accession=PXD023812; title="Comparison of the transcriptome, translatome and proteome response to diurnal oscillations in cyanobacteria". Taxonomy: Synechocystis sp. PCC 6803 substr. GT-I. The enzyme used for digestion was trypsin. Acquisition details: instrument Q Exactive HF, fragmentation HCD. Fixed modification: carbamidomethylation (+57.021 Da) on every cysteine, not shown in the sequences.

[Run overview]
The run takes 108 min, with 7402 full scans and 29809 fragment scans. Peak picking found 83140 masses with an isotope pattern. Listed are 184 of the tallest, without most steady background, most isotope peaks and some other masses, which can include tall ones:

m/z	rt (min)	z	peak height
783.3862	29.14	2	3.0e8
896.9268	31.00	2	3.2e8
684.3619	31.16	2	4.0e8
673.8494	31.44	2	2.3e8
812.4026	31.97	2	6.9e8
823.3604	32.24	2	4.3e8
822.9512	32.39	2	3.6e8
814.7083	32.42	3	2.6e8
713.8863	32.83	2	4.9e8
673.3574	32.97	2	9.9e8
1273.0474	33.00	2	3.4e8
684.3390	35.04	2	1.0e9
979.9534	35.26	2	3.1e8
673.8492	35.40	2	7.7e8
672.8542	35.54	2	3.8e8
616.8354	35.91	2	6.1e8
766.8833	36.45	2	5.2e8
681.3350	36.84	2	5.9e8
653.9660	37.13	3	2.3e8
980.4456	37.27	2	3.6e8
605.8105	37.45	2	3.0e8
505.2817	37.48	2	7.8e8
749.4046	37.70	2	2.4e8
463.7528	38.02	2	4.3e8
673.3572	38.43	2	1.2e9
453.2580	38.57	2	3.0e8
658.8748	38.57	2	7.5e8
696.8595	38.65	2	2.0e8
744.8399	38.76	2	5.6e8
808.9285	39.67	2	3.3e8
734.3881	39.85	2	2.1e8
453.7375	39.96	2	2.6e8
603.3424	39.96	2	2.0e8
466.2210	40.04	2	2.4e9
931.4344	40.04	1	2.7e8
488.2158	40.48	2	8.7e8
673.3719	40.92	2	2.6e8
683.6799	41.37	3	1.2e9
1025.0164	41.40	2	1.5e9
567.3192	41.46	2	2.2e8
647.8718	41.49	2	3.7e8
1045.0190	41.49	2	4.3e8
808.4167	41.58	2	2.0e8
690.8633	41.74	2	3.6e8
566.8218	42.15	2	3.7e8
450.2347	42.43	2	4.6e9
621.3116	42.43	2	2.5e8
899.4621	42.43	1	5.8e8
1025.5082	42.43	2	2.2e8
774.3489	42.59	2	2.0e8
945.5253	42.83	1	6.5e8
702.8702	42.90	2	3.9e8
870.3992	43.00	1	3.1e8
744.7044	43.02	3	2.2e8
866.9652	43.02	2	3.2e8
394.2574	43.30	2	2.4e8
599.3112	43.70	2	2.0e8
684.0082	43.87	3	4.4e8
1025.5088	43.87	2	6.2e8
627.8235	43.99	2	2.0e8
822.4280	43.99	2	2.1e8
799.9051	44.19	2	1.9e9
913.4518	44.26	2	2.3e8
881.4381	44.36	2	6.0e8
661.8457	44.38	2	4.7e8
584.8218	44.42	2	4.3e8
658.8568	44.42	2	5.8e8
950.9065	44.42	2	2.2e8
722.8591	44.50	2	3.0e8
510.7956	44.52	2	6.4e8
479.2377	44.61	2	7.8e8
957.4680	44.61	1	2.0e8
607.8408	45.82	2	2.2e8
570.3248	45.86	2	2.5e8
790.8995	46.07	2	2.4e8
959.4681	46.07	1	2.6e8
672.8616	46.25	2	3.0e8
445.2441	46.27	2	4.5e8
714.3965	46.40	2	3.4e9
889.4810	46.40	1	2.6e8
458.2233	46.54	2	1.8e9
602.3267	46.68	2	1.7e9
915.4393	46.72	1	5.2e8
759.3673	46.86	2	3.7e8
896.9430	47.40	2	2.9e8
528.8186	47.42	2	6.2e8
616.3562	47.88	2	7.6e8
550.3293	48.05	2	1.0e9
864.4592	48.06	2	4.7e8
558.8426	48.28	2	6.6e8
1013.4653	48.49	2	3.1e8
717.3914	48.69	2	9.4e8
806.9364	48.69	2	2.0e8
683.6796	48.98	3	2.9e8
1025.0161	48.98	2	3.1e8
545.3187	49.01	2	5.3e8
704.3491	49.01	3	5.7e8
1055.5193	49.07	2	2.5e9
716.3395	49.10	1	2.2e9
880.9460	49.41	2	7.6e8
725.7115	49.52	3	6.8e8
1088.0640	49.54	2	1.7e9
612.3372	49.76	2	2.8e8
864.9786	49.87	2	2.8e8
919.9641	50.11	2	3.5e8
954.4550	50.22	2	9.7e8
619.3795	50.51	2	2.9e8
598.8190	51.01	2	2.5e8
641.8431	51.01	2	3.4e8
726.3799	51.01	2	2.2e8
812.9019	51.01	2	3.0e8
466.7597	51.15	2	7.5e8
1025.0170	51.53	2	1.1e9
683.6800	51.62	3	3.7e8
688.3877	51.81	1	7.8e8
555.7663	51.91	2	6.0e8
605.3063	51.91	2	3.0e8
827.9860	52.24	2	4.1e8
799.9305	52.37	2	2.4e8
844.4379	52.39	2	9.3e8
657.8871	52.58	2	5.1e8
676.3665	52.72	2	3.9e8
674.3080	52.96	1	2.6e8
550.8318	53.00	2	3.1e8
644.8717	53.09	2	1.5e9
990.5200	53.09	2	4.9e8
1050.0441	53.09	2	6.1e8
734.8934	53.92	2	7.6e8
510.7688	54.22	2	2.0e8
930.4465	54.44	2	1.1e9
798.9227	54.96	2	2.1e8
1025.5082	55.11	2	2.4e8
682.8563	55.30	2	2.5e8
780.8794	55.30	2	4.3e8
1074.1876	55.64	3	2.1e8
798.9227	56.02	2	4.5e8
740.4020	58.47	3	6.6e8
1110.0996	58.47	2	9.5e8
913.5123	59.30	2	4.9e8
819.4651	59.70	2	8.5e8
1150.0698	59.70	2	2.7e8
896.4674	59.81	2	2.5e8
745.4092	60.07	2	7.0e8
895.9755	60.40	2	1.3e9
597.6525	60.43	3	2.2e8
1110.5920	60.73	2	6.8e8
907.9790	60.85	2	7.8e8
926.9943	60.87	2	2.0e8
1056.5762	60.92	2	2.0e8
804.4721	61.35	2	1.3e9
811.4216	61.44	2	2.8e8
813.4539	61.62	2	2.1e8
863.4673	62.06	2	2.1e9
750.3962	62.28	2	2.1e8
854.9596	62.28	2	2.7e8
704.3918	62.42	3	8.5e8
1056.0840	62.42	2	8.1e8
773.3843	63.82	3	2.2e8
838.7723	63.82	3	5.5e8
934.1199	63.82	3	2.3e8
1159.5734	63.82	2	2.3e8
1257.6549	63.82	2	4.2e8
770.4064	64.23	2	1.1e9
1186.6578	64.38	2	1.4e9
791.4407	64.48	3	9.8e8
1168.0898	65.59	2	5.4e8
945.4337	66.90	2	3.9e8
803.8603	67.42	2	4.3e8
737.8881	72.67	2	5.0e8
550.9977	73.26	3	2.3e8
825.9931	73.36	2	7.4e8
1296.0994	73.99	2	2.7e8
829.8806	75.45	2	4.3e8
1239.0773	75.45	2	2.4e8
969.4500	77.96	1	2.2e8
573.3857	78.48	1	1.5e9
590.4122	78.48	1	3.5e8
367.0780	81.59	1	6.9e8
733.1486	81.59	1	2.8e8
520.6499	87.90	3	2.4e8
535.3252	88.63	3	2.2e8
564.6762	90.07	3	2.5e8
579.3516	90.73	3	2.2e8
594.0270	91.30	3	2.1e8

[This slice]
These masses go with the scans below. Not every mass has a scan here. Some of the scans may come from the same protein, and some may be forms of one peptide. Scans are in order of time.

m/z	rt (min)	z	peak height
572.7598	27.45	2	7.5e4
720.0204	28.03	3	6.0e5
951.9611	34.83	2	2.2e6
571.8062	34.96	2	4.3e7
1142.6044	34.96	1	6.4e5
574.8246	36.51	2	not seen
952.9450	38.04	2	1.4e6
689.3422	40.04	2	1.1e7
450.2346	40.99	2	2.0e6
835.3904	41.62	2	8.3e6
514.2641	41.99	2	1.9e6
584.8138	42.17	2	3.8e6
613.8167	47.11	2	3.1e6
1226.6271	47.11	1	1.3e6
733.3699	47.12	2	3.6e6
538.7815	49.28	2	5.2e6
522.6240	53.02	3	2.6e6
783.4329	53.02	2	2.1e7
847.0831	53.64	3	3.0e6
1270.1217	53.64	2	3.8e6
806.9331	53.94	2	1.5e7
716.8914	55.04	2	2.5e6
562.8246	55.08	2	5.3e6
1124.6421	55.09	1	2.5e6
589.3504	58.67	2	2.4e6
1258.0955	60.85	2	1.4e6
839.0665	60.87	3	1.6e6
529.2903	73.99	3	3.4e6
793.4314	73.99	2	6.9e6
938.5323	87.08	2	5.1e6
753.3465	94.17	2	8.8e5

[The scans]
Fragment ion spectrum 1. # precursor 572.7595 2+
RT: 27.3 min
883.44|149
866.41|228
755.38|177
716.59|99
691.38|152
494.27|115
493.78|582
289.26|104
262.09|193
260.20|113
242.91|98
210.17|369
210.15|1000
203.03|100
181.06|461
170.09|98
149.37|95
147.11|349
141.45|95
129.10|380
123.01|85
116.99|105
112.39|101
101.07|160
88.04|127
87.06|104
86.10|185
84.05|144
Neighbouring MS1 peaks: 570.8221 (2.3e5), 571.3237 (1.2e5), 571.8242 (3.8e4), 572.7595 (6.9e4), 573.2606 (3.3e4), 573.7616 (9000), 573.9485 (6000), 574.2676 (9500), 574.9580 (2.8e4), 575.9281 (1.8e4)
Interpreted peaks: y1 +K 147.11, y2 +L 260.20, y4 +SM[Oxidation] 494.27, y6 +NF 755.38, y7 +Q 883.44, b2 +NM[Oxidation] 262.09, y1-H2O 129.10, y6-CH4SO 691.38, y7-NH3 866.41, a1 87.06, Q-NH3 immonium 84.05, L/I immonium 86.10, Q immonium 101.07
First choice: NM[Oxidation]QNFSM[Oxidation]LK, 0.99

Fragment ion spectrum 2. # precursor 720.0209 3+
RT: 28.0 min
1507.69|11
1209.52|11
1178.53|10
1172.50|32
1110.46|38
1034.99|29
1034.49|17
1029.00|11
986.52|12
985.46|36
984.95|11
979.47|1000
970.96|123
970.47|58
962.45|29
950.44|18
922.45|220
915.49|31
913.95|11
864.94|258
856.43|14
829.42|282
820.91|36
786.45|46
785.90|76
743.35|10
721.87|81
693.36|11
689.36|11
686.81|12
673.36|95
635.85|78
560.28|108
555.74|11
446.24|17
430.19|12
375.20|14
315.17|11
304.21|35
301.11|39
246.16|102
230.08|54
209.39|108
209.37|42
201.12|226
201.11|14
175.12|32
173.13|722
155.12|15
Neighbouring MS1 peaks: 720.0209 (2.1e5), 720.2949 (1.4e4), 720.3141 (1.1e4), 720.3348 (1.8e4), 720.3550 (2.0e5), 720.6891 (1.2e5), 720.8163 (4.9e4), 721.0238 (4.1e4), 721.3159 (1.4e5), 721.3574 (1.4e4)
Interpreted peaks: y1 +R 175.12, y2 +A 246.16, y3 +E 375.20, y4 +A 446.24, y5 +N 560.28, y6 +I 673.36, y7 +L 786.45, y8 +E 915.49, y9 +A 986.52, y11++ +RQ 635.85, y12++ +D 693.36, y13++ +G 721.87, y14++ +Q 785.90, y15++ +S 829.42, y16++ +A 864.94, y17++ +D 922.45, y18++ +N 979.47, y19++ +V 1029.00, b2 +TV 201.12, b3 +N 315.17, b4 +D 430.19, b13++ 686.81, b14++ +L 743.35, y15-NH3++ 820.91, y16-NH3++ 856.43, y18-H2O++ 970.47, y18-NH3++ 970.96, a2 173.13, int. ND 230.08, int. NDA 301.11
First choice: TVNDASQGDRQAELINAEAR, 0.99

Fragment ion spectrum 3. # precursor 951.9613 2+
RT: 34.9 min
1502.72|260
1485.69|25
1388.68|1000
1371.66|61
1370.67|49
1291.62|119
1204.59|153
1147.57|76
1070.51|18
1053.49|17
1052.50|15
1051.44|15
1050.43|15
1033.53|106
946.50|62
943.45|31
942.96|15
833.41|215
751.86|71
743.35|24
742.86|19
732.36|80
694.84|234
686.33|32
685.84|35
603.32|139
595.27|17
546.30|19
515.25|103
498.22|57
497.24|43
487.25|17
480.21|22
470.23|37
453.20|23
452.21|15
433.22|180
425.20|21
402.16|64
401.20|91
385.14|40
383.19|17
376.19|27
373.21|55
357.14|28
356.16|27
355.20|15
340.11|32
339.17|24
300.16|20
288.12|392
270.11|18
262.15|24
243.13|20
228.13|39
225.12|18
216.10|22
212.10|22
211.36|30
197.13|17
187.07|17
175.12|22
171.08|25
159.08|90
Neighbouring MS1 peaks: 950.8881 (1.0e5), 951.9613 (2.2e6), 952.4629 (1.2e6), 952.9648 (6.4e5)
Interpreted peaks: y1 +R 175.12, y2 +S 262.15, y3 +N 376.19, y4 +G 433.22, y5 +I 546.30, y6 +G 603.32, y7 +E 732.36, y8 +T 833.41, y9 +I 946.50, y10 +S 1033.53, y11 +N 1147.57, y12 +G 1204.59, y13 +S 1291.62, y14 +P 1388.68, y14++ 694.84, y15 +N 1502.72, y15++ 751.86, b2 +TG 159.08, b3 +E 288.12, b4 +I 401.20, b5 +N 515.25, b11 1070.51, y14-H2O 1370.67, y14-NH3 1371.66, y14-H2O++ 685.84, y14-NH3++ 686.33, y15-NH3 1485.69, y15-H2O++ 742.86, y15-NH3++ 743.35, b3-H2O 270.11, b4-H2O 383.19, b5-H2O 497.24, b5-NH3 498.22, b6-NH3 595.27, b11-H2O 1052.50, b11-NH3 1053.49, a4 373.21, a5 487.25, precursor-H2O++ 942.96, precursor-NH3++ 943.45, int. GE 187.07, int. NP 212.10, int. EI-H2O 225.12, int. IN 228.13, int. EI 243.13, int. GEI 300.16, int. NPSG 356.16
First choice: TGEINPSGNSITEGIGNSR, 0.99

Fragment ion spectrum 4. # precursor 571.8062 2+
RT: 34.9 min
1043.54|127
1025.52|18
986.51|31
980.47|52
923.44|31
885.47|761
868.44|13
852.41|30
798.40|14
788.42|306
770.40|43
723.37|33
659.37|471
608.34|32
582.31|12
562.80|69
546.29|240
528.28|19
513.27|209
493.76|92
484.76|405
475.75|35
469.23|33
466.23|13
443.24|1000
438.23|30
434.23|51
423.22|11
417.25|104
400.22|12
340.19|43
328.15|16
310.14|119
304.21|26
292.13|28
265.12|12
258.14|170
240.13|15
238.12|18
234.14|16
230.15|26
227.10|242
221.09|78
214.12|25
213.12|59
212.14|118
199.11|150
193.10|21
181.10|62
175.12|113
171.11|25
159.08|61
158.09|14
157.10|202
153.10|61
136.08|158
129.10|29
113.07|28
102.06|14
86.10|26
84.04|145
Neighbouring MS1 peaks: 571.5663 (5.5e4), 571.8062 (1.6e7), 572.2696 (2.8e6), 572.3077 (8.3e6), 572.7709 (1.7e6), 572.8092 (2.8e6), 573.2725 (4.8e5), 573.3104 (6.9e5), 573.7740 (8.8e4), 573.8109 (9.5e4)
Interpreted peaks: y1 +R 175.12, y3 +IE 417.25, y4 +E 546.29, y5 +I 659.37, y6 +E 788.42, y7 +P 885.47, y7++ 443.24, y8 +T 986.51, y8++ 493.76, y9 +G 1043.54, b2 +VG 157.10, b3 +T 258.14, y1-NH3 158.09, y3-NH3 400.22, y4-H2O 528.28, y6-H2O 770.40, y7-NH3 868.44, y7-H2O++ 434.23, y8-H2O++ 484.76, y9-H2O 1025.52, y9-H2O++ 513.27, b3-H2O 240.13, b5-H2O 466.23, a2 129.10, a3 230.15, precursor-H2O++ 562.80, int. GT 159.08, int. TP-CO 171.11, int. TP-H2O 181.10, int. TP 199.11, int. PE 227.10, int. TPE-H2O 310.14, int. TPE 328.15, int. PEI 340.19, int. PEIE 469.23, int. PEIEI 582.31, E-H2O immonium 84.04, L/I immonium 86.10, E immonium 102.06
First choice: VGTPEIEIER, 0.99

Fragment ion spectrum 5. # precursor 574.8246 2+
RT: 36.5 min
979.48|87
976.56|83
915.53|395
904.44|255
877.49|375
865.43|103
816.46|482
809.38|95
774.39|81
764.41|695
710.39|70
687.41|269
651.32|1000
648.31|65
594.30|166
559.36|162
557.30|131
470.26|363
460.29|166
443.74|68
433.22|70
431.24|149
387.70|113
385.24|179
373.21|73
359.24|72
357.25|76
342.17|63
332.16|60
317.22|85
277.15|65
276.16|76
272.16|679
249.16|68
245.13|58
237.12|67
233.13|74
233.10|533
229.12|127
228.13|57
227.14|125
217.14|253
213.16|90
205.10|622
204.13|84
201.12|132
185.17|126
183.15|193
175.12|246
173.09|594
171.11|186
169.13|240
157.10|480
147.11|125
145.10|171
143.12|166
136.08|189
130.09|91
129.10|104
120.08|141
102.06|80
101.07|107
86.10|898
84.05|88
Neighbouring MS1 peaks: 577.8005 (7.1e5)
Interpreted peaks: y1 +R 175.12, y5 431.24, y6 +Y 594.30, y7 +G 651.32, y8 +L 764.41, y9 +I 877.49, y10 +V 976.56, b2 +TA 173.09, b3 +V 272.16, b4 +I 385.24, a2 145.10, a4 357.25, int. AV-CO 143.12, int. AV 171.11, int. VI-CO 185.17, int. VI 213.16, L/I immonium 86.10, Y immonium 136.08
First choice: TAVILGYGGAAR, 0.99
Probable second peptide in the scan: TMVEQVTALR, 2+, precursor 574.31. Ions: b2 233.10, b3 332.16, y3 359.24, y4 460.29, y5 559.36, y6 687.41, y7 816.46, y8 915.53

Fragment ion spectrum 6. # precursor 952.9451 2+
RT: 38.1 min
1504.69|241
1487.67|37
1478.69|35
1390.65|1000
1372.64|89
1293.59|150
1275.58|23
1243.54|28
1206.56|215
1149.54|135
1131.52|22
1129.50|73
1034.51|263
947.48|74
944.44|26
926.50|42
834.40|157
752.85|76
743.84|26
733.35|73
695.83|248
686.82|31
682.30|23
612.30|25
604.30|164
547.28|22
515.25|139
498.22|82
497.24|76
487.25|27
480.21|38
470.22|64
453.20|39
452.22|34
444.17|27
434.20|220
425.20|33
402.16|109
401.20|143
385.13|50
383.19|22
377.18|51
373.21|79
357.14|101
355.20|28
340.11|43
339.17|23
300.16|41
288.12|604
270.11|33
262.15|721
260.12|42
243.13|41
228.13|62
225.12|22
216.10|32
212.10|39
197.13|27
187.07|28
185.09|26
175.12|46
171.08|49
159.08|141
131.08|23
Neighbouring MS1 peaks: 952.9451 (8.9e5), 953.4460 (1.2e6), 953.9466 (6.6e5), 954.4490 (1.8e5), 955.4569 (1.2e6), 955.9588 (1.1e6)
Relative to scan 3, the neutral mass is about 1.97 Da heavier. Shared peaks include scan 3's b2, b3, b4, b5, y1 and y2. Shifted by that mass, divided by the ion's charge: that scan's y11 to 1149.54, y12 to 1206.56, y13 to 1293.59, y14 to 1390.65, y14++ to 695.83.
Interpreted peaks: y1 +R 175.12, y2 +S 262.15, y3 +N[Deamidated] 377.18, y4 +G 434.20, y5 +I 547.28, y6 +G 604.30, y7 +E 733.35, y8 +T 834.40, y9 +I 947.48, y10 +S 1034.51, y11 +N[Deamidated] 1149.54, y12 +G 1206.56, y13 +S 1293.59, y14 +P 1390.65, y14++ 695.83, y15 +N 1504.69, y15++ 752.85, b2 +TG 159.08, b3 +E 288.12, b4 +I 401.20, b5 +N 515.25, b6 +P 612.30, y11-H2O 1131.52, y13-H2O 1275.58, y14-H2O 1372.64, y14-H2O++ 686.82, y15-NH3 1487.67, y15-H2O++ 743.84, b3-H2O 270.11, b4-H2O 383.19, b5-H2O 497.24, b5-NH3 498.22, b7-NH3 682.30, a2 131.08, a3 260.12, a4 373.21, a5 487.25, precursor-NH3++ 944.44, int. PS 185.09, int. GE 187.07, int. NP 212.10, int. EI-H2O 225.12, int. IN 228.13, int. EI 243.13, int. GEI 300.16, int. PSGN[Deamidated] 357.14, int. PSGN[Deamidated]S 444.17
First choice: TGEINPSGN[Deamidated]SITEGIGN[Deamidated]SR, 0.99

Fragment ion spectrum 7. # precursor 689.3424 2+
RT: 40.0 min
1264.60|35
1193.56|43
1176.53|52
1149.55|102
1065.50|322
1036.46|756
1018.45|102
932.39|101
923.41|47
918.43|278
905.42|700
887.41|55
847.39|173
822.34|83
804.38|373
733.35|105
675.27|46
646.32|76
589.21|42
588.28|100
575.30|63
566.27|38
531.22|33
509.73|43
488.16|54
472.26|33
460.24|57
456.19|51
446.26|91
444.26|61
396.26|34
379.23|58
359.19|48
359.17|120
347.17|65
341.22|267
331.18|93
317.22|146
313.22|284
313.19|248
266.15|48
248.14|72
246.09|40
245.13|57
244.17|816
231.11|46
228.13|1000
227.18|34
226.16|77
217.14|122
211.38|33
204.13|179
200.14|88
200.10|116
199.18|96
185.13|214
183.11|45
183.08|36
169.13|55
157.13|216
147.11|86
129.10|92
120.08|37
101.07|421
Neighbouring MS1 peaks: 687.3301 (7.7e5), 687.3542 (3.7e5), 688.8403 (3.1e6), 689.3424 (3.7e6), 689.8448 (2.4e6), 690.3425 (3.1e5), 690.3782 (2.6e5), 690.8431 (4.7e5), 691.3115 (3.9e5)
Interpreted peaks: y1 +K 147.11, y2 +P 244.17, y3 +D 359.19, y4 +T 460.24, y5 +W 646.32, y6 +S 733.35, y7 +N 847.39, y9 +FA 1065.50, y10 +Q 1193.56, y11 +A 1264.60, b2 +LA 185.13, b3 +Q 313.19, y1-H2O 129.10, y2-H2O 226.16, y10-NH3 1176.53, y10-H2O++ 588.28, a2 157.13, int. AQF 347.17, Q immonium 101.07, F immonium 120.08
First choice: LAQFANSWTDPK, 0.99

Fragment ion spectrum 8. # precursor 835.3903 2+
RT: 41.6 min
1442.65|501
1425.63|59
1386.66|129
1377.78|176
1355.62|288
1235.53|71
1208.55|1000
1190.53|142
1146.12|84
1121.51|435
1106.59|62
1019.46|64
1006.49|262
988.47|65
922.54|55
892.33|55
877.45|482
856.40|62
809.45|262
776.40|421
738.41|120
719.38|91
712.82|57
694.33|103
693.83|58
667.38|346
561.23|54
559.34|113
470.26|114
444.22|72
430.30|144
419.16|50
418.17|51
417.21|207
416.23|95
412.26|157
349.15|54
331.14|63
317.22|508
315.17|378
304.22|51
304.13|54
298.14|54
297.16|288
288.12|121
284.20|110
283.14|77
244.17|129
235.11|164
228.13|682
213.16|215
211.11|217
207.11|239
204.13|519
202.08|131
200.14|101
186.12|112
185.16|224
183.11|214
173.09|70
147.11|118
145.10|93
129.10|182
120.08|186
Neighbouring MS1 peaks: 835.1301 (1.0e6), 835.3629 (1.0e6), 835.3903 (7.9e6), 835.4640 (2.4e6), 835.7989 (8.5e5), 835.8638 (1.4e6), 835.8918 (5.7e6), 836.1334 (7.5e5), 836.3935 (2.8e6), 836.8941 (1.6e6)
Interpreted peaks: y1 +K 147.11, y2 +G 204.13, y3 +L 317.22, y4 +I 430.30, y5 +E 559.34, y6 +C 719.38, y7 +G 776.40, y8 +T 877.45, y9 +E 1006.49, y10 +D 1121.51, y11 +S 1208.55, y12 +F 1355.62, y13 +S 1442.65, b2 +LN 228.13, b3 +S 315.17, y1-H2O 129.10, y2-H2O 186.12, y9-H2O 988.47, y11-H2O 1190.53, y13-NH3 1425.63, y13-H2O++ 712.82, b2-NH3 211.11, b3-H2O 297.16, b3-NH3 298.14, b4-H2O 444.22, a2 200.14, int. NS 202.08, int. SF-CO 207.11, int. SF 235.11, int. ILG 284.20, int. ETG 288.12, int. NSF-H2O 331.14, int. NSF 349.15, F immonium 120.08
First choice: LNSFSDETGCEILGK, 0.99

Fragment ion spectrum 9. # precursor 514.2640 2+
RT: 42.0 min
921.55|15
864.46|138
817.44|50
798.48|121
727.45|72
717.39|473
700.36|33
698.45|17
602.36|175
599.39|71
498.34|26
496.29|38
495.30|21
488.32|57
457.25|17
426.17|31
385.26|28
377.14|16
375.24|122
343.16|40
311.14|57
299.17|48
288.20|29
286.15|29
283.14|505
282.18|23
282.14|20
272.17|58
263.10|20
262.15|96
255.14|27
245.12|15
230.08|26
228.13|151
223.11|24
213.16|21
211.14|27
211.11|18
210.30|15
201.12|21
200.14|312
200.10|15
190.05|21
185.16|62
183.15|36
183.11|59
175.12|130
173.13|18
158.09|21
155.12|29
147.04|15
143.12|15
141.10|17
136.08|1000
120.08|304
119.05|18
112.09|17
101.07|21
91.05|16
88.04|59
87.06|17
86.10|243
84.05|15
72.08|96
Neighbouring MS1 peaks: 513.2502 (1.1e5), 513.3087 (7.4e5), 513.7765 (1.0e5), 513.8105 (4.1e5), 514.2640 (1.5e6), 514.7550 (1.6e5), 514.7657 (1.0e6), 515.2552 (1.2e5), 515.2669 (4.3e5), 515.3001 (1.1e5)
Interpreted peaks: y1 +R 175.12, y2 +S 262.15, y3 +I 375.24, y4 +L 488.32, y5 +N 602.36, y6 +D 717.39, y7 +F 864.46, b2 +YF 311.14, b3 +D 426.17, y1-NH3 158.09, y2-NH3 245.12, y6-NH3 700.36, a2 283.14, int. IS-CO 173.13, int. IS-H2O 183.11, int. IS 201.12, int. DN 230.08, int. FD 263.10, int. DNL 343.16, int. FDN 377.14, L/I immonium 86.10, N immonium 87.06, D immonium 88.04, R-NH3 immonium 112.09, F immonium 120.08, Y immonium 136.08
First choice: YFDNLISR, 0.99
Probable second peptide in the scan: NLAQTLLPR, 2+, precursor 513.31. Ions: b2 228.13, y2 272.17, b3 299.17, y3 385.26, y4 498.34, y5 599.39, y6 727.45, y7 798.48

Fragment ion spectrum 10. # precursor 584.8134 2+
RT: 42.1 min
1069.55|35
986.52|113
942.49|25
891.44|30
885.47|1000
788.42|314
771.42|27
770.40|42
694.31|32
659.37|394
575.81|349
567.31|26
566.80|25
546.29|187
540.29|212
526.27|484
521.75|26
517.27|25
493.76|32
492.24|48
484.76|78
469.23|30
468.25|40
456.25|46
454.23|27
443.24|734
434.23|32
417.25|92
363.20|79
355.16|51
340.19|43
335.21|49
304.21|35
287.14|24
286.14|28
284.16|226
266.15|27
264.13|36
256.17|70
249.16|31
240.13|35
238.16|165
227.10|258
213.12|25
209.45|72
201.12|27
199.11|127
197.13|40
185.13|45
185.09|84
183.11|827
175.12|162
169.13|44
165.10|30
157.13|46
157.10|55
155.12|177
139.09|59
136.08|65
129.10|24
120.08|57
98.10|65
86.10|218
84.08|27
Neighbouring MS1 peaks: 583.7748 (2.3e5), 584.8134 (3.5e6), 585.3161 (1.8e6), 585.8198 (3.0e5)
Relative to scan 4, the neutral mass is about 26.01 Da heavier. The peaks in common include that scan's y3, y4, y5, y6, y7, y7++, y8 and y8++. Moved by the same mass: scan 4's b2 to 183.11, b3 to 284.16.
Interpreted peaks: y1 +R 175.12, y3 +IE 417.25, y4 +E 546.29, y5 +I 659.37, y6 +E 788.42, y7 +P 885.47, y7++ 443.24, y8 +T 986.52, y8++ 493.76, b2 +[Delta:H(2)C(2)]-VG 183.11, b3 +T 284.16, y2-NH3 287.14, y6-H2O 770.40, y7-H2O++ 434.23, y8-H2O++ 484.76, b2-H2O 165.10, b3-H2O 266.15, b4-H2O 363.20, b5-H2O 492.24, a1 98.10, a2 155.12, a3 256.17, precursor-H2O++ 575.81, int. TP 199.11, int. PE 227.10, int. PEI 340.19, int. PEIE 469.23, L/I immonium 86.10
First choice: [Delta:H(2)C(2)]-VGTPEIEIER, 0.65

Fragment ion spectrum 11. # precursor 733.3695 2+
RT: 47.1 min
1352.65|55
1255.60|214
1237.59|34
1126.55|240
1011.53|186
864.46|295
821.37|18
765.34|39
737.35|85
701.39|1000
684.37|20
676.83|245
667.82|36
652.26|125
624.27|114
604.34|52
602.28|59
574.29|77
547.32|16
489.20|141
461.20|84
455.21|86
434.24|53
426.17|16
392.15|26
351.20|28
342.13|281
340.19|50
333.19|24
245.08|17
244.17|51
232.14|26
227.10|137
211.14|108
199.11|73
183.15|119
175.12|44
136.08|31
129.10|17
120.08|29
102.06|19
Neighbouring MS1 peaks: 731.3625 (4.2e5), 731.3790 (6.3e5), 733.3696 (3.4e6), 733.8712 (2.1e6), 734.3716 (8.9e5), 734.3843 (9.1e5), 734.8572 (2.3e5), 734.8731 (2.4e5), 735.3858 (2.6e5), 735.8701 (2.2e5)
Interpreted peaks: y1 +R 175.12, y2 +G 232.14, y3 +T 333.19, y4 +T 434.24, y5 +L 547.32, y6 +G 604.34, y7 +P 701.39, y7++ 351.20, y8 +Y 864.46, y9 +F 1011.53, y10 +D 1126.55, y11 +E 1255.60, y12 +P 1352.65, y12++ 676.83, b2 +LP 211.14, b3 +E 340.19, b4 +D 455.21, b5 +F 602.28, b6 +Y 765.34, y7-NH3 684.37, y11-H2O 1237.59, y12-H2O++ 667.82, a2 183.15, a5 574.29, a6 737.35, int. PE-CO 199.11, int. PE 227.10, int. ED 245.08, int. PED 342.13, int. EDF 392.15, int. DFY 426.17, int. PEDF 489.20, int. PEDFY 652.26, E immonium 102.06, F immonium 120.08, Y immonium 136.08
First choice: LPEDFYPGLTTGR, 0.99

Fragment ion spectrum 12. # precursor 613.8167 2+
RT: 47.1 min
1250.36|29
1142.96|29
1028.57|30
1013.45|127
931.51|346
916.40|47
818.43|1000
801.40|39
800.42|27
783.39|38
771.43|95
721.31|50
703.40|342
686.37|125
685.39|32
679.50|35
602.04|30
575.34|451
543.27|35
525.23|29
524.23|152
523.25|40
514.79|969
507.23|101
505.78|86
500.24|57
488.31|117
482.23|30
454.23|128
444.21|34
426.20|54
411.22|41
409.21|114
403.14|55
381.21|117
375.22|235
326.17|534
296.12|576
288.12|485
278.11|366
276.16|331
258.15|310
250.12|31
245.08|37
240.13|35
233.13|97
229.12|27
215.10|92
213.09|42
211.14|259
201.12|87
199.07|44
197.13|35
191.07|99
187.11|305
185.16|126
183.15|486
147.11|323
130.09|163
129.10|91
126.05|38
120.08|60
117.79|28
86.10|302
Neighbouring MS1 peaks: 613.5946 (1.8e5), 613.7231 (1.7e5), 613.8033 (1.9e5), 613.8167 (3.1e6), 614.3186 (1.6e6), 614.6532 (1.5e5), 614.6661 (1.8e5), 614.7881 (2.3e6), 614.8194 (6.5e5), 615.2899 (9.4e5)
Interpreted peaks: y1 +K 147.11, y2 +E 276.16, y3 +V 375.22, y4 +L 488.31, y5 +S 575.34, y6 +Q 703.40, y7 +D 818.43, y8 +L 931.51, y9 +P 1028.57, y9++ 514.79, b2 +[Gln->pyro-Glu]-QS 199.07, b3 +P 296.12, b4 +L 409.21, b5 +D 524.23, y1-H2O 129.10, y1-NH3 130.09, y2-H2O 258.15, y6-H2O 685.39, y6-NH3 686.37, y7-H2O 800.42, y7-NH3 801.40, y9-H2O++ 505.78, b3-H2O 278.11, b7-H2O 721.31, a4 381.21, int. PL-CO 183.15, int. SL 201.12, int. PL 211.14, int. LD 229.12, int. PLD 326.17, int. LDQS 444.21, int. PLDQ 454.23, L/I immonium 86.10
First choice: [Gln->pyro-Glu]-QSPLDQSLVEK, 0.99

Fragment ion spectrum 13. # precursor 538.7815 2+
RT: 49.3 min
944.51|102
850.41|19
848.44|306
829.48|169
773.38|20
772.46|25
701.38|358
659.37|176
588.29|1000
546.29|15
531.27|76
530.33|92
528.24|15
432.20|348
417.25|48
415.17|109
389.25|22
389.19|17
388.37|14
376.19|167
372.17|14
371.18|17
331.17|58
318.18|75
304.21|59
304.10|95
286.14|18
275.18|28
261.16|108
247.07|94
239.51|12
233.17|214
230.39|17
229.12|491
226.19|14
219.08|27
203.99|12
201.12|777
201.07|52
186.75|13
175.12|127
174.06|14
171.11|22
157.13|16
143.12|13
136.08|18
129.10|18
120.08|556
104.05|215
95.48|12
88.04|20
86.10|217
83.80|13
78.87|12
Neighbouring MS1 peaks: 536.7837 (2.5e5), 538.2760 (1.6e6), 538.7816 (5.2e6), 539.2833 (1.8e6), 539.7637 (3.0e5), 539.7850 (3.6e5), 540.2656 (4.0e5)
Interpreted peaks: y1 +R 175.12, y3 +PC 432.20, y4 +V 531.27, y5 +G 588.29, y6 +L 701.38, y7 +F 848.44, b2 +DI 229.12, b3 +F 376.19, b5 +LG 546.29, y3-NH3 415.17, y8-NH3 944.51, a1 88.04, a2 201.12, int. LG-CO 143.12, int. LG 171.11, int. IF-CO 233.17, int. IF 261.16, int. FLG 318.18, int. FLGV 417.25, L/I immonium 86.10, F immonium 120.08
First choice: DIFLGVPCR, 0.99

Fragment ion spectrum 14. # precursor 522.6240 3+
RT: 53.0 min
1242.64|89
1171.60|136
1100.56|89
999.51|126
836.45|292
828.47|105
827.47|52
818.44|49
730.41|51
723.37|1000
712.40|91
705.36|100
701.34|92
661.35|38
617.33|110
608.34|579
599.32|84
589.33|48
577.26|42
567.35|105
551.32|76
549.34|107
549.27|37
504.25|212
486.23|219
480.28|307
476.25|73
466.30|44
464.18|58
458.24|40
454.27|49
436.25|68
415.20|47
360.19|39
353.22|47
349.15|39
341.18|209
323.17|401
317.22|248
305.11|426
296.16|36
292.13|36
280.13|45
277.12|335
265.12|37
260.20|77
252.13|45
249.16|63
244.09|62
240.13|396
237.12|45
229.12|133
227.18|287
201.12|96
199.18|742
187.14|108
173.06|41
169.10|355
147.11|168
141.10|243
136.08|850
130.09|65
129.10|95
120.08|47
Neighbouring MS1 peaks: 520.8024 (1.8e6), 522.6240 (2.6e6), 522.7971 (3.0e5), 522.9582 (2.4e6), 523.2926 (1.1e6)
Interpreted peaks: y1 +K 147.11, y2 +L 260.20, y3 +G 317.22, y4 +Y 480.28, y5 +A 551.32, y6 +G 608.34, y7 +D 723.37, y8 +L 836.45, y9 +Y 999.51, y10 +T 1100.56, y11 +A 1171.60, y12 +A 1242.64, b2 +IL 227.18, b5 +PAA 466.30, b6 +T 567.35, b7 +Y 730.41, y1-H2O 129.10, y1-NH3 130.09, y6-NH3++ 296.16, y7-H2O 705.36, y8-H2O 818.44, y13-H2O++ 661.35, b6-H2O 549.34, b7-H2O 712.40, a2 199.18, int. PA-CO 141.10, int. PA 169.10, int. DG 173.06, int. LD-CO 201.12, int. LD 229.12, int. TY-CO 237.12, int. PAA 240.13, int. DGA 244.09, int. TY 265.12, int. GAY 292.13, int. PAAT 341.18, int. GAYG 349.15, int. LPAA 353.22, int. PAATY 504.25, int. PAATYL 617.33, Y immonium 136.08
First choice: ILPAATYLDGAYGLK, 0.99

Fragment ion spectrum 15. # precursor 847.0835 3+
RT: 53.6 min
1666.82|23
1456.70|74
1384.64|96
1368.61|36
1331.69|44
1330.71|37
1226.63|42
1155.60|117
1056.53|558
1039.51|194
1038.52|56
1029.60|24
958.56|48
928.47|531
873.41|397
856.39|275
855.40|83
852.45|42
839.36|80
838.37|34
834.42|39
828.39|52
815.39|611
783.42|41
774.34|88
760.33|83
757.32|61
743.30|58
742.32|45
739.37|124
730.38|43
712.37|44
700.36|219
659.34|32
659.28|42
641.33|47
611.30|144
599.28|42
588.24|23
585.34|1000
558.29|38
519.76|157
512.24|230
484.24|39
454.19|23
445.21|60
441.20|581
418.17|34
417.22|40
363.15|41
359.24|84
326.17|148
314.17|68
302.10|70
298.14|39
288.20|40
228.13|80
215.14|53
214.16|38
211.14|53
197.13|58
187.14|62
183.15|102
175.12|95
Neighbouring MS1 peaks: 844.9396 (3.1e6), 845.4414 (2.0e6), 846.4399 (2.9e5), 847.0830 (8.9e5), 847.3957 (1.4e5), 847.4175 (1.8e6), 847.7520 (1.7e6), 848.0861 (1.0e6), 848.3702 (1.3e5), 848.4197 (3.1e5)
Interpreted peaks: y1 +R 175.12, y2 +L 288.20, y3 +A 359.24, y5 +PE 585.34, y6 +D 700.36, y7 +D 815.39, y8 +I 928.47, y9 +Q 1056.53, y10 +V 1155.60, y11 +A 1226.63, y13 +DD 1456.70, y15 +PI 1666.82, b2 +IT 215.14, b7 774.34, b8 +V 873.41, b13 1384.64, y9-H2O 1038.52, y9-NH3 1039.51, y9-H2O++ 519.76, b2-H2O 197.13, b7-NH3 757.32, b8-H2O 855.40, b8-NH3 856.39, a2 187.14, int. PI-CO 183.15, int. PI 211.14, int. VQ 228.13, int. PEA 298.14, int. DDA 302.10, int. EAL 314.17, int. PID 326.17, int. TANM 418.17, int. PIDD 441.20, int. PIDDA 512.24, int. PIDDAV 611.30
First choice: ITANMENVPIDDAVQIDDPEALR, 0.99

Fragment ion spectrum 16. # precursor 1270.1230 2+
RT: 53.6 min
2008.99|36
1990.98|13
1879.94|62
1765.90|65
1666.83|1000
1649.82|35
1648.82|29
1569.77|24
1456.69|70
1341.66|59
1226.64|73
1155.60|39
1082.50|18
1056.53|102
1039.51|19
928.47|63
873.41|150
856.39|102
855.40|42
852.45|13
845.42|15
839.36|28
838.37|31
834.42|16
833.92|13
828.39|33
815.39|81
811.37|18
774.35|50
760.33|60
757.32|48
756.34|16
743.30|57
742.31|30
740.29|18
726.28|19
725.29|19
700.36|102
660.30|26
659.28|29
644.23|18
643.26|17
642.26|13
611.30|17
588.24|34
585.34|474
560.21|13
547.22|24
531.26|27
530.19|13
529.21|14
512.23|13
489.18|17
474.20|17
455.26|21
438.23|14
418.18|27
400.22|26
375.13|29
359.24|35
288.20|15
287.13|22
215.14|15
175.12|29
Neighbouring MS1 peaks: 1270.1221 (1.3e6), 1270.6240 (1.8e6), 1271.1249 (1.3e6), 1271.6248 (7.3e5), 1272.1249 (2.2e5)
The same neutral mass as scan 15, in a different charge state and at about the same time. Recurring here: that scan's y6, y7, y8, y9, y10, y11, y13 and y15.
Interpreted peaks: y1 +R 175.12, y2 +L 288.20, y3 +A 359.24, y5 +PE 585.34, y6 +D 700.36, y7 +D 815.39, y8 +I 928.47, y9 +Q 1056.53, y10 +V 1155.60, y11 +A 1226.64, y12 +D 1341.66, y13 +D 1456.69, y14 +I 1569.77, y15 +P 1666.83, y15++ 833.92, y16 +V 1765.90, y17 +N 1879.94, y18 +E 2008.99, b2 +IT 215.14, b4 +AN 400.22, b5 +M 531.26, b6 +E 660.30, b7 +N 774.35, b8 +V 873.41, y9-NH3 1039.51, y15-H2O 1648.82, y18-H2O 1990.98, b7-H2O 756.34, b7-NH3 757.32, b8-H2O 855.40, b8-NH3 856.39, a8 845.42, int. TAN 287.13, int. NME 375.13, int. TANM 418.18, int. MENV 474.20, int. NMEN 489.18, int. PIDDA 512.23, int. PIDDAV 611.30, y15++ isotope 834.42, y15-H2O isotope 1649.82
First choice: ITANMENVPIDDAVQIDDPEALR, 0.99

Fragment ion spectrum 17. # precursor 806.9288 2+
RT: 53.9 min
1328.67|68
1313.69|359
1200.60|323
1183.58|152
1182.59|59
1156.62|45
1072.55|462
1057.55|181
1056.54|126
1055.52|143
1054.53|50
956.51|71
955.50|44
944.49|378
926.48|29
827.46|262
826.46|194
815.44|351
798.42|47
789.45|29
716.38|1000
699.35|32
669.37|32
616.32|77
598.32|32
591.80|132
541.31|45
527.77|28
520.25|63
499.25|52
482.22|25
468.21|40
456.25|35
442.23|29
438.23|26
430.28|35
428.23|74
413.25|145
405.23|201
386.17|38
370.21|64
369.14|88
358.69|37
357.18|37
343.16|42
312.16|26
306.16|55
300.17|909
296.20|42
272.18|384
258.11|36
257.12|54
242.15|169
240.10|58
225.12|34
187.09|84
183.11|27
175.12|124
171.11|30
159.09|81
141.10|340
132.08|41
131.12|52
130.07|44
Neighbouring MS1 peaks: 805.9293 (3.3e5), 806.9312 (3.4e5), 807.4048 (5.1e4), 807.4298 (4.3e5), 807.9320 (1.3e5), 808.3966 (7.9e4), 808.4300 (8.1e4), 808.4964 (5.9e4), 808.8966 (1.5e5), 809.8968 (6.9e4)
Interpreted peaks: y1 +R 175.12, y2 +M 306.16, y3 +V 405.23, y4 +D 520.25, y6 +PV 716.38, y6++ 358.69, y7 +V 815.44, y8 +E 944.49, y9 +Q 1072.55, y10 +Q 1200.60, y11 +L 1313.69, b2 +IW 300.17, b3 +L 413.25, b4 +Q 541.31, b5 +Q 669.37, b6 +E 798.42, y6-NH3 699.35, y8-H2O 926.48, y9-H2O 1054.53, y9-NH3 1055.52, y9-H2O++ 527.77, y10-H2O 1182.59, y10-NH3 1183.58, y10-H2O++ 591.80, a2 272.18, int. QE-H2O 240.10, int. LQ 242.15, int. QQ 257.12, int. QE 258.11, int. VPV 296.20, int. PVD 312.16, int. QEV 357.18, int. LQQ 370.21, int. QQE 386.17, int. WLQ 428.23, int. LQQE 499.25, W immonium 159.09
First choice: IWLQQEVPVDVMR, 0.99
Probable second peptide in the scan: LGIGDVTEPLPLACR, 2+, precursor 805.93. Ions: b2 171.11, b5 456.25, y5 616.32, y7 826.46, y8 955.50

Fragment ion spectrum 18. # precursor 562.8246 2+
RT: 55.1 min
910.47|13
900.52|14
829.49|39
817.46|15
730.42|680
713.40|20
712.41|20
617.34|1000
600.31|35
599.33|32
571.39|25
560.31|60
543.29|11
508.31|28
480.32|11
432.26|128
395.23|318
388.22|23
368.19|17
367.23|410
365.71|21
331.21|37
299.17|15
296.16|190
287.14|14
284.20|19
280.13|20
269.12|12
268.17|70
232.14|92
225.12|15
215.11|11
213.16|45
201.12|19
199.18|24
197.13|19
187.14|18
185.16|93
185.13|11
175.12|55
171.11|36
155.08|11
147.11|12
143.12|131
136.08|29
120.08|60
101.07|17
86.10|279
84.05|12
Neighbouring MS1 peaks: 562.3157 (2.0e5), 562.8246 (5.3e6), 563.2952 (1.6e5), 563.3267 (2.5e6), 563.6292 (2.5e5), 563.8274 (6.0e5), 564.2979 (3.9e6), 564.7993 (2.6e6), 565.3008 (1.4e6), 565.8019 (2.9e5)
Interpreted peaks: y1 +R 175.12, y2 +G 232.14, y3 +V 331.21, y4 +T 432.26, y5 +Q 560.31, y6 +G 617.34, y7 +I 730.42, y7++ 365.71, y8 +V 829.49, y9 +A 900.52, b2 +[Gln->pyro-Glu]-QL 225.12, b3 +A 296.16, b4 +V 395.23, b5 +I 508.31, y2-NH3 215.11, y5-NH3 543.29, y6-H2O 599.33, y6-NH3 600.31, y7-H2O 712.41, y7-NH3 713.40, a1 84.05, a2 197.13, a3 268.17, a4 367.23, a5 480.32, int. AV-CO 143.12, int. AV 171.11, int. LA 185.13, int. VI-CO 185.16, int. TV 201.12, int. VI 213.16, int. GQT-H2O 269.12, int. LAV 284.20, int. GQT 287.14, int. IGQ 299.17, L/I immonium 86.10, Q immonium 101.07
First choice: [Gln->pyro-Glu]-QLAVIGQTVGR, 0.99

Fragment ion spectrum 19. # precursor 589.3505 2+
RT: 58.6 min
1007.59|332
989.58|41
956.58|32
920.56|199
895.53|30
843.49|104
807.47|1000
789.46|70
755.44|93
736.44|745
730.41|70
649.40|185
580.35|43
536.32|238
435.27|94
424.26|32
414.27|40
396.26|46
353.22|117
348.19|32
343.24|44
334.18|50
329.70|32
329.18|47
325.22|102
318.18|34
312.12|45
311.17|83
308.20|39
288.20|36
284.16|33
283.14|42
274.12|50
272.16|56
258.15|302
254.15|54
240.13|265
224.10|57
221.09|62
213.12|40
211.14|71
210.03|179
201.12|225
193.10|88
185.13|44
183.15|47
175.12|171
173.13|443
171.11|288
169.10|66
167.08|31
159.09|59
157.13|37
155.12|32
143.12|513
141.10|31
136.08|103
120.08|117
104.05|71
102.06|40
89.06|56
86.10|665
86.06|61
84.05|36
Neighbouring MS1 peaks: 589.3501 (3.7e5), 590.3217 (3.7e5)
Interpreted peaks: y1 +R 175.12, y2 +I 288.20, y3 +F 435.27, y4 +T 536.32, y5 +L 649.40, y6 +S 736.44, y7 +A 807.47, y8 +L 920.56, y9 +S 1007.59, b2 +GL 171.11, b3 +S 258.15, y7-H2O 789.46, y9-H2O 989.58, b3-H2O 240.13, b4-H2O 353.22, b5-H2O 424.26, a2 143.12, precursor-H2O++ 580.35, int. LA-CO 157.13, int. LS-CO 173.13, int. LA 185.13, int. LS 201.12, int. SLA-H2O 254.15, int. SLA 272.16, L/I immonium 86.10, F immonium 120.08
First choice: GLSLASLTFIR, 0.99
Probable second peptide in the scan: GYLLDDIVLR, 2+, precursor 588.84. Ions: b2 221.09, b3 334.18, y6 730.41, y7 843.49, y8 956.58

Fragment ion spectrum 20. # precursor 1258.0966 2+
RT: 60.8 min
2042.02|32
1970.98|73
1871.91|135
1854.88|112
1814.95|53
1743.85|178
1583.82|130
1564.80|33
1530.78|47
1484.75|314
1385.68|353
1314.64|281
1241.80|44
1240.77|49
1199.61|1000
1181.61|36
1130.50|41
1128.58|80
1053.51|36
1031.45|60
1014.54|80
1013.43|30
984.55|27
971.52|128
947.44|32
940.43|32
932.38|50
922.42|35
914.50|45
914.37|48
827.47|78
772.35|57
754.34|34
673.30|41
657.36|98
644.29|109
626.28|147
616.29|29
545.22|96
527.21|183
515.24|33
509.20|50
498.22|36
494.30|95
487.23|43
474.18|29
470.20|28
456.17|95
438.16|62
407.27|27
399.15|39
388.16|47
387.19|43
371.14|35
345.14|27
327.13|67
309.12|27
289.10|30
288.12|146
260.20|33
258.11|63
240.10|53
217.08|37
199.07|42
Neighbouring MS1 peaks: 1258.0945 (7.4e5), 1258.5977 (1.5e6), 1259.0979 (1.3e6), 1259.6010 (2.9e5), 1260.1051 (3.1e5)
Interpreted peaks: y2 +IK 260.20, y3 +F 407.27, y4 +S 494.30, y5 +Y 657.36, y7 +GL 827.47, y8 +S 914.50, y9 +G 971.52, y11 +PM 1199.61, y12 +D 1314.64, y13 +A 1385.68, y14 +V 1484.75, y15 +V 1583.82, y16 +C 1743.85, y17 +Q 1871.91, y18 +V 1970.98, y19 +A 2042.02, b2 +EQ 258.11, b3 +S 345.14, b4 +E 474.18, b5 +A 545.22, b6 +V 644.29, b7 +Q 772.35, b8 +C 932.38, b9 +V 1031.45, b10 +V 1130.50, y11-H2O 1181.61, y17-NH3 1854.88, b2-H2O 240.10, b3-H2O 327.13, b4-H2O 456.17, b5-H2O 527.21, b6-H2O 626.28, b7-H2O 754.34, b8-H2O 914.37, b9-H2O 1013.43, a6 616.29, int. SE-H2O 199.07, int. SE 217.08, int. SEA 288.12, int. QC 289.10, int. SEAV 387.19, int. VQC 388.16, int. VQCV 487.23
First choice: EQSEAVQCVVADPMGSGLYSFIK, 0.99

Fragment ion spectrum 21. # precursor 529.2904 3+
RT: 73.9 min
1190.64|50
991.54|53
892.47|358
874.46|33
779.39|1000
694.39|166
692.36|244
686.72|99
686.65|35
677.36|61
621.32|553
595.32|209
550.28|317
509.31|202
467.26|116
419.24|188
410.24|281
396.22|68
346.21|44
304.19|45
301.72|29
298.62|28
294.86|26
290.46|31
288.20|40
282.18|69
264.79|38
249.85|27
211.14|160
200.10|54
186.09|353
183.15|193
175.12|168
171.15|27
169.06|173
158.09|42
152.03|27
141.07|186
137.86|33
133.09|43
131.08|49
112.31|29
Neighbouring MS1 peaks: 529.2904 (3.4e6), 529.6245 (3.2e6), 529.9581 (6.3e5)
Interpreted peaks: y1 +R 175.12, y2 +L 288.20, y3 +M 419.24, y4 +M 550.28, y5 +A 621.32, y6 +A 692.36, y7 +S 779.39, y8 +L 892.47, y9 +V 991.54, y11 +AQ 1190.64, b2 +AN 186.09, b4 +PL 396.22, b5 +A 467.26, b6 +Q 595.32, b7 +V 694.39, y8-H2O 874.46, b2-NH3 169.06, b7-NH3 677.36, a2 158.09, int. PL-CO 183.15, int. AQ 200.10, int. PL 211.14, int. PLA 282.18, int. PLAQ 410.24, int. PLAQV 509.31
First choice: ANPLAQVLSAAMMLR, 0.99

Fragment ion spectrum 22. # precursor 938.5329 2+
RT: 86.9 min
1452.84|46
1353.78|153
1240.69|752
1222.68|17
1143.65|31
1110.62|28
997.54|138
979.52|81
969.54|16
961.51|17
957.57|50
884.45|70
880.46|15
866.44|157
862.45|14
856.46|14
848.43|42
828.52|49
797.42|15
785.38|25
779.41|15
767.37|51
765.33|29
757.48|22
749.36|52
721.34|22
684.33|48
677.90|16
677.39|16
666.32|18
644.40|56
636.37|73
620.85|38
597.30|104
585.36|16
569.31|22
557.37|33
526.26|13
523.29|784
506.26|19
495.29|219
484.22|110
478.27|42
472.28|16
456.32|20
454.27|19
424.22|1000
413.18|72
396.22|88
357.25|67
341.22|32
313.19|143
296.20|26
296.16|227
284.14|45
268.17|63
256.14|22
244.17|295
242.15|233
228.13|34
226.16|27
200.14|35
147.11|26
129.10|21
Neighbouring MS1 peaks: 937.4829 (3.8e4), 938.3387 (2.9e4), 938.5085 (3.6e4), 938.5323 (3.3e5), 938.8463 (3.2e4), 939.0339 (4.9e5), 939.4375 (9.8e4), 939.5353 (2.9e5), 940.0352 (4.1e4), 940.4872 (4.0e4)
Interpreted peaks: y1 +K 147.11, y2 +P 244.17, y3 +I 357.25, y4 +V 456.32, y5 +T 557.37, y6 +S 644.40, y7 +L 757.48, y8 +A 828.52, y9 +E 957.57, y10 +W 1143.65, y11 +P 1240.69, y11++ 620.85, y12 +L 1353.78, y12++ 677.39, y13 +V 1452.84, b3 +[Gln->pyro-Glu]-QAL 296.16, b4 +Q 424.22, b5 +V 523.29, b6 +L 636.37, y1-H2O 129.10, y2-H2O 226.16, y11-H2O 1222.68, b5-NH3 506.26, a3 268.17, a4 396.22, a5 495.29, int. QV-CO 200.14, int. QV 228.13, int. LQ 242.15, int. PW-CO 256.14, int. PW 284.14, int. ALQ 313.19, int. LQV 341.22, int. PWE 413.18, int. PWEA 484.22, int. LPWE 526.26, int. PWEAL 597.30, int. PWEALS 684.33, y12++ isotope 677.90
First choice: [Gln->pyro-Glu]-QALQVLPWEALSTVIPK, 0.99

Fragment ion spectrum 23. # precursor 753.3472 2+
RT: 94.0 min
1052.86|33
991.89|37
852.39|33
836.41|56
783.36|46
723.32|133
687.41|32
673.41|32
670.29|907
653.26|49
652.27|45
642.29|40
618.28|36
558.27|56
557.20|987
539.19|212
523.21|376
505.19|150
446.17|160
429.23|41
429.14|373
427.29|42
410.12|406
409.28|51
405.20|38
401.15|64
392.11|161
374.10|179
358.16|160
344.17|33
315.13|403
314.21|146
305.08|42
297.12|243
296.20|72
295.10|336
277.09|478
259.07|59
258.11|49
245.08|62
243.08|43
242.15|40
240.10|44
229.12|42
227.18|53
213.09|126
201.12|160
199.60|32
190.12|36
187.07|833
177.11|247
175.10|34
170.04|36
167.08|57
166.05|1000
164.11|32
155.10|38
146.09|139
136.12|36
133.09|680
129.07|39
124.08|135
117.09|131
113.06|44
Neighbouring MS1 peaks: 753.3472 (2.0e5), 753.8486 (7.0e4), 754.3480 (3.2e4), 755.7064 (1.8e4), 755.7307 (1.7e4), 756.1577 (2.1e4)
Interpreted peaks: y1 +M[Oxidation] 166.05, y2 +E 295.10, y3 +D 410.12, y4 +L 523.21, y6 +SI 723.32, y7 +L 836.41, b2 +[Gln->pyro-Glu]-QM 243.08, b4 +GE 429.14, b5 +Q 557.20, b6 +L 670.29, b7 +L 783.36, y2-H2O 277.09, y3-H2O 392.11, y4-H2O 505.19, y5-H2O 618.28, b5-H2O 539.19, b6-H2O 652.27, b6-NH3 653.26, b8-H2O 852.39, a4 401.15, int. GE 187.07, int. LS 201.12, int. LL 227.18, int. LD 229.12, int. EQ-H2O 240.10, int. QL 242.15, int. DE 245.08, int. EQ 258.11, int. LLS-H2O 296.20, int. GEQ-H2O 297.12, int. LLS 314.21, int. GEQ 315.13, int. LDE 358.16, int. LLSI 427.29, int. SILD 429.23, int. MGEQ 446.17
First choice: [Gln->pyro-Glu]-QMGEQLLSILDEM[Oxidation], 0.99

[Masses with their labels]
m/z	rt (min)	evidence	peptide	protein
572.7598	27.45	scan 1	NM[Oxidation]QNFSM[Oxidation]LK	ccmA
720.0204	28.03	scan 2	TVNDASQGDRQAELINAEAR	psbP
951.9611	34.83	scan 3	TGEINPSGNSITEGIGNSR	cysM
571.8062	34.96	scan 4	VGTPEIEIER	ccmA
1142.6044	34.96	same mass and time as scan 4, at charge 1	VGTPEIEIER	ccmA
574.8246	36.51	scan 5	TAVILGYGGAAR	aroE
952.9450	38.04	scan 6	TGEINPSGN[Deamidated]SITEGIGN[Deamidated]SR	cysM
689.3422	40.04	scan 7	LAQFANSWTDPK	aroE
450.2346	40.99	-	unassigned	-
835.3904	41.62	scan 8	LNSFSDETGCEILGK	cysM
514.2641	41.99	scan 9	YFDNLISR	rfbU
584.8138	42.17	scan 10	[Delta:H(2)C(2)]-VGTPEIEIER (uncertain)	ccmA, if the peptide is right
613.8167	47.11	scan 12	[Gln->pyro-Glu]-QSPLDQSLVEK	aroE
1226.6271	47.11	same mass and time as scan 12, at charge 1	[Gln->pyro-Glu]-QSPLDQSLVEK	aroE
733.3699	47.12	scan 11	LPEDFYPGLTTGR	rfbU
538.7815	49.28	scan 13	DIFLGVPCR	mdh
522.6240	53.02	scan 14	ILPAATYLDGAYGLK	mdh
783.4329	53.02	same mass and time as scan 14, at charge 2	ILPAATYLDGAYGLK	mdh
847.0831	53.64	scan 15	ITANMENVPIDDAVQIDDPEALR	cysM
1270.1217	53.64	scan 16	ITANMENVPIDDAVQIDDPEALR	cysM
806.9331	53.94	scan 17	IWLQQEVPVDVMR	aroE
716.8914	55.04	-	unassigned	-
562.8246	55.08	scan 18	[Gln->pyro-Glu]-QLAVIGQTVGR	ccmA
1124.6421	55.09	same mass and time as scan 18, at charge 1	[Gln->pyro-Glu]-QLAVIGQTVGR	ccmA
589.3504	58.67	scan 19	GLSLASLTFIR	Sll0497 protein (Q55492)
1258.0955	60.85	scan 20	EQSEAVQCVVADPMGSGLYSFIK	cysM
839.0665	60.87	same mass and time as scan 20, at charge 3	EQSEAVQCVVADPMGSGLYSFIK	cysM
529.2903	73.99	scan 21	ANPLAQVLSAAMMLR	leuB
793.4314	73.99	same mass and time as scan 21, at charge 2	ANPLAQVLSAAMMLR	leuB
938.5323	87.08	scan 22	[Gln->pyro-Glu]-QALQVLPWEALSTVIPK	aroE
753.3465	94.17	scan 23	[Gln->pyro-Glu]-QMGEQLLSILDEM[Oxidation]	leuB

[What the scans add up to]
- Scans 1, 4 and 18: 3 peptides of Carboxysome formation protein (ccmA, P72864). These scans cover residues 7-16, 194-202 and 333-343 of its 351 residues. Scan 10 may belong here too.
- Scans 3, 6, 8, 15, 16 and 20: 4 peptides of cysteine synthase (cysM, P72662). These scans cover residues 19-33 and 194-258 of its 325 residues.
- Scans 5, 7, 12, 17 and 22: 5 peptides of Shikimate dehydrogenase (NADP(+)) (aroE, P74591). These scans cover residues 127-138, 162-173, 176-192, 210-220 and 267-279 of its 290 residues.
- Scans 9 and 11: 2 peptides of Mannosyltransferase B (rfbU, P72900). These scans cover residues 23-43 of its 367 residues.
- Scans 13 and 14: 2 peptides of Malate dehydrogenase (mdh, Q55383). These scans cover residues 258-281 of its 324 residues.
- Scans 21 and 23: 2 peptides of 3-isopropylmalate dehydrogenase (leuB, P73960). These scans cover residues 295-309 and 350-362 of its 362 residues.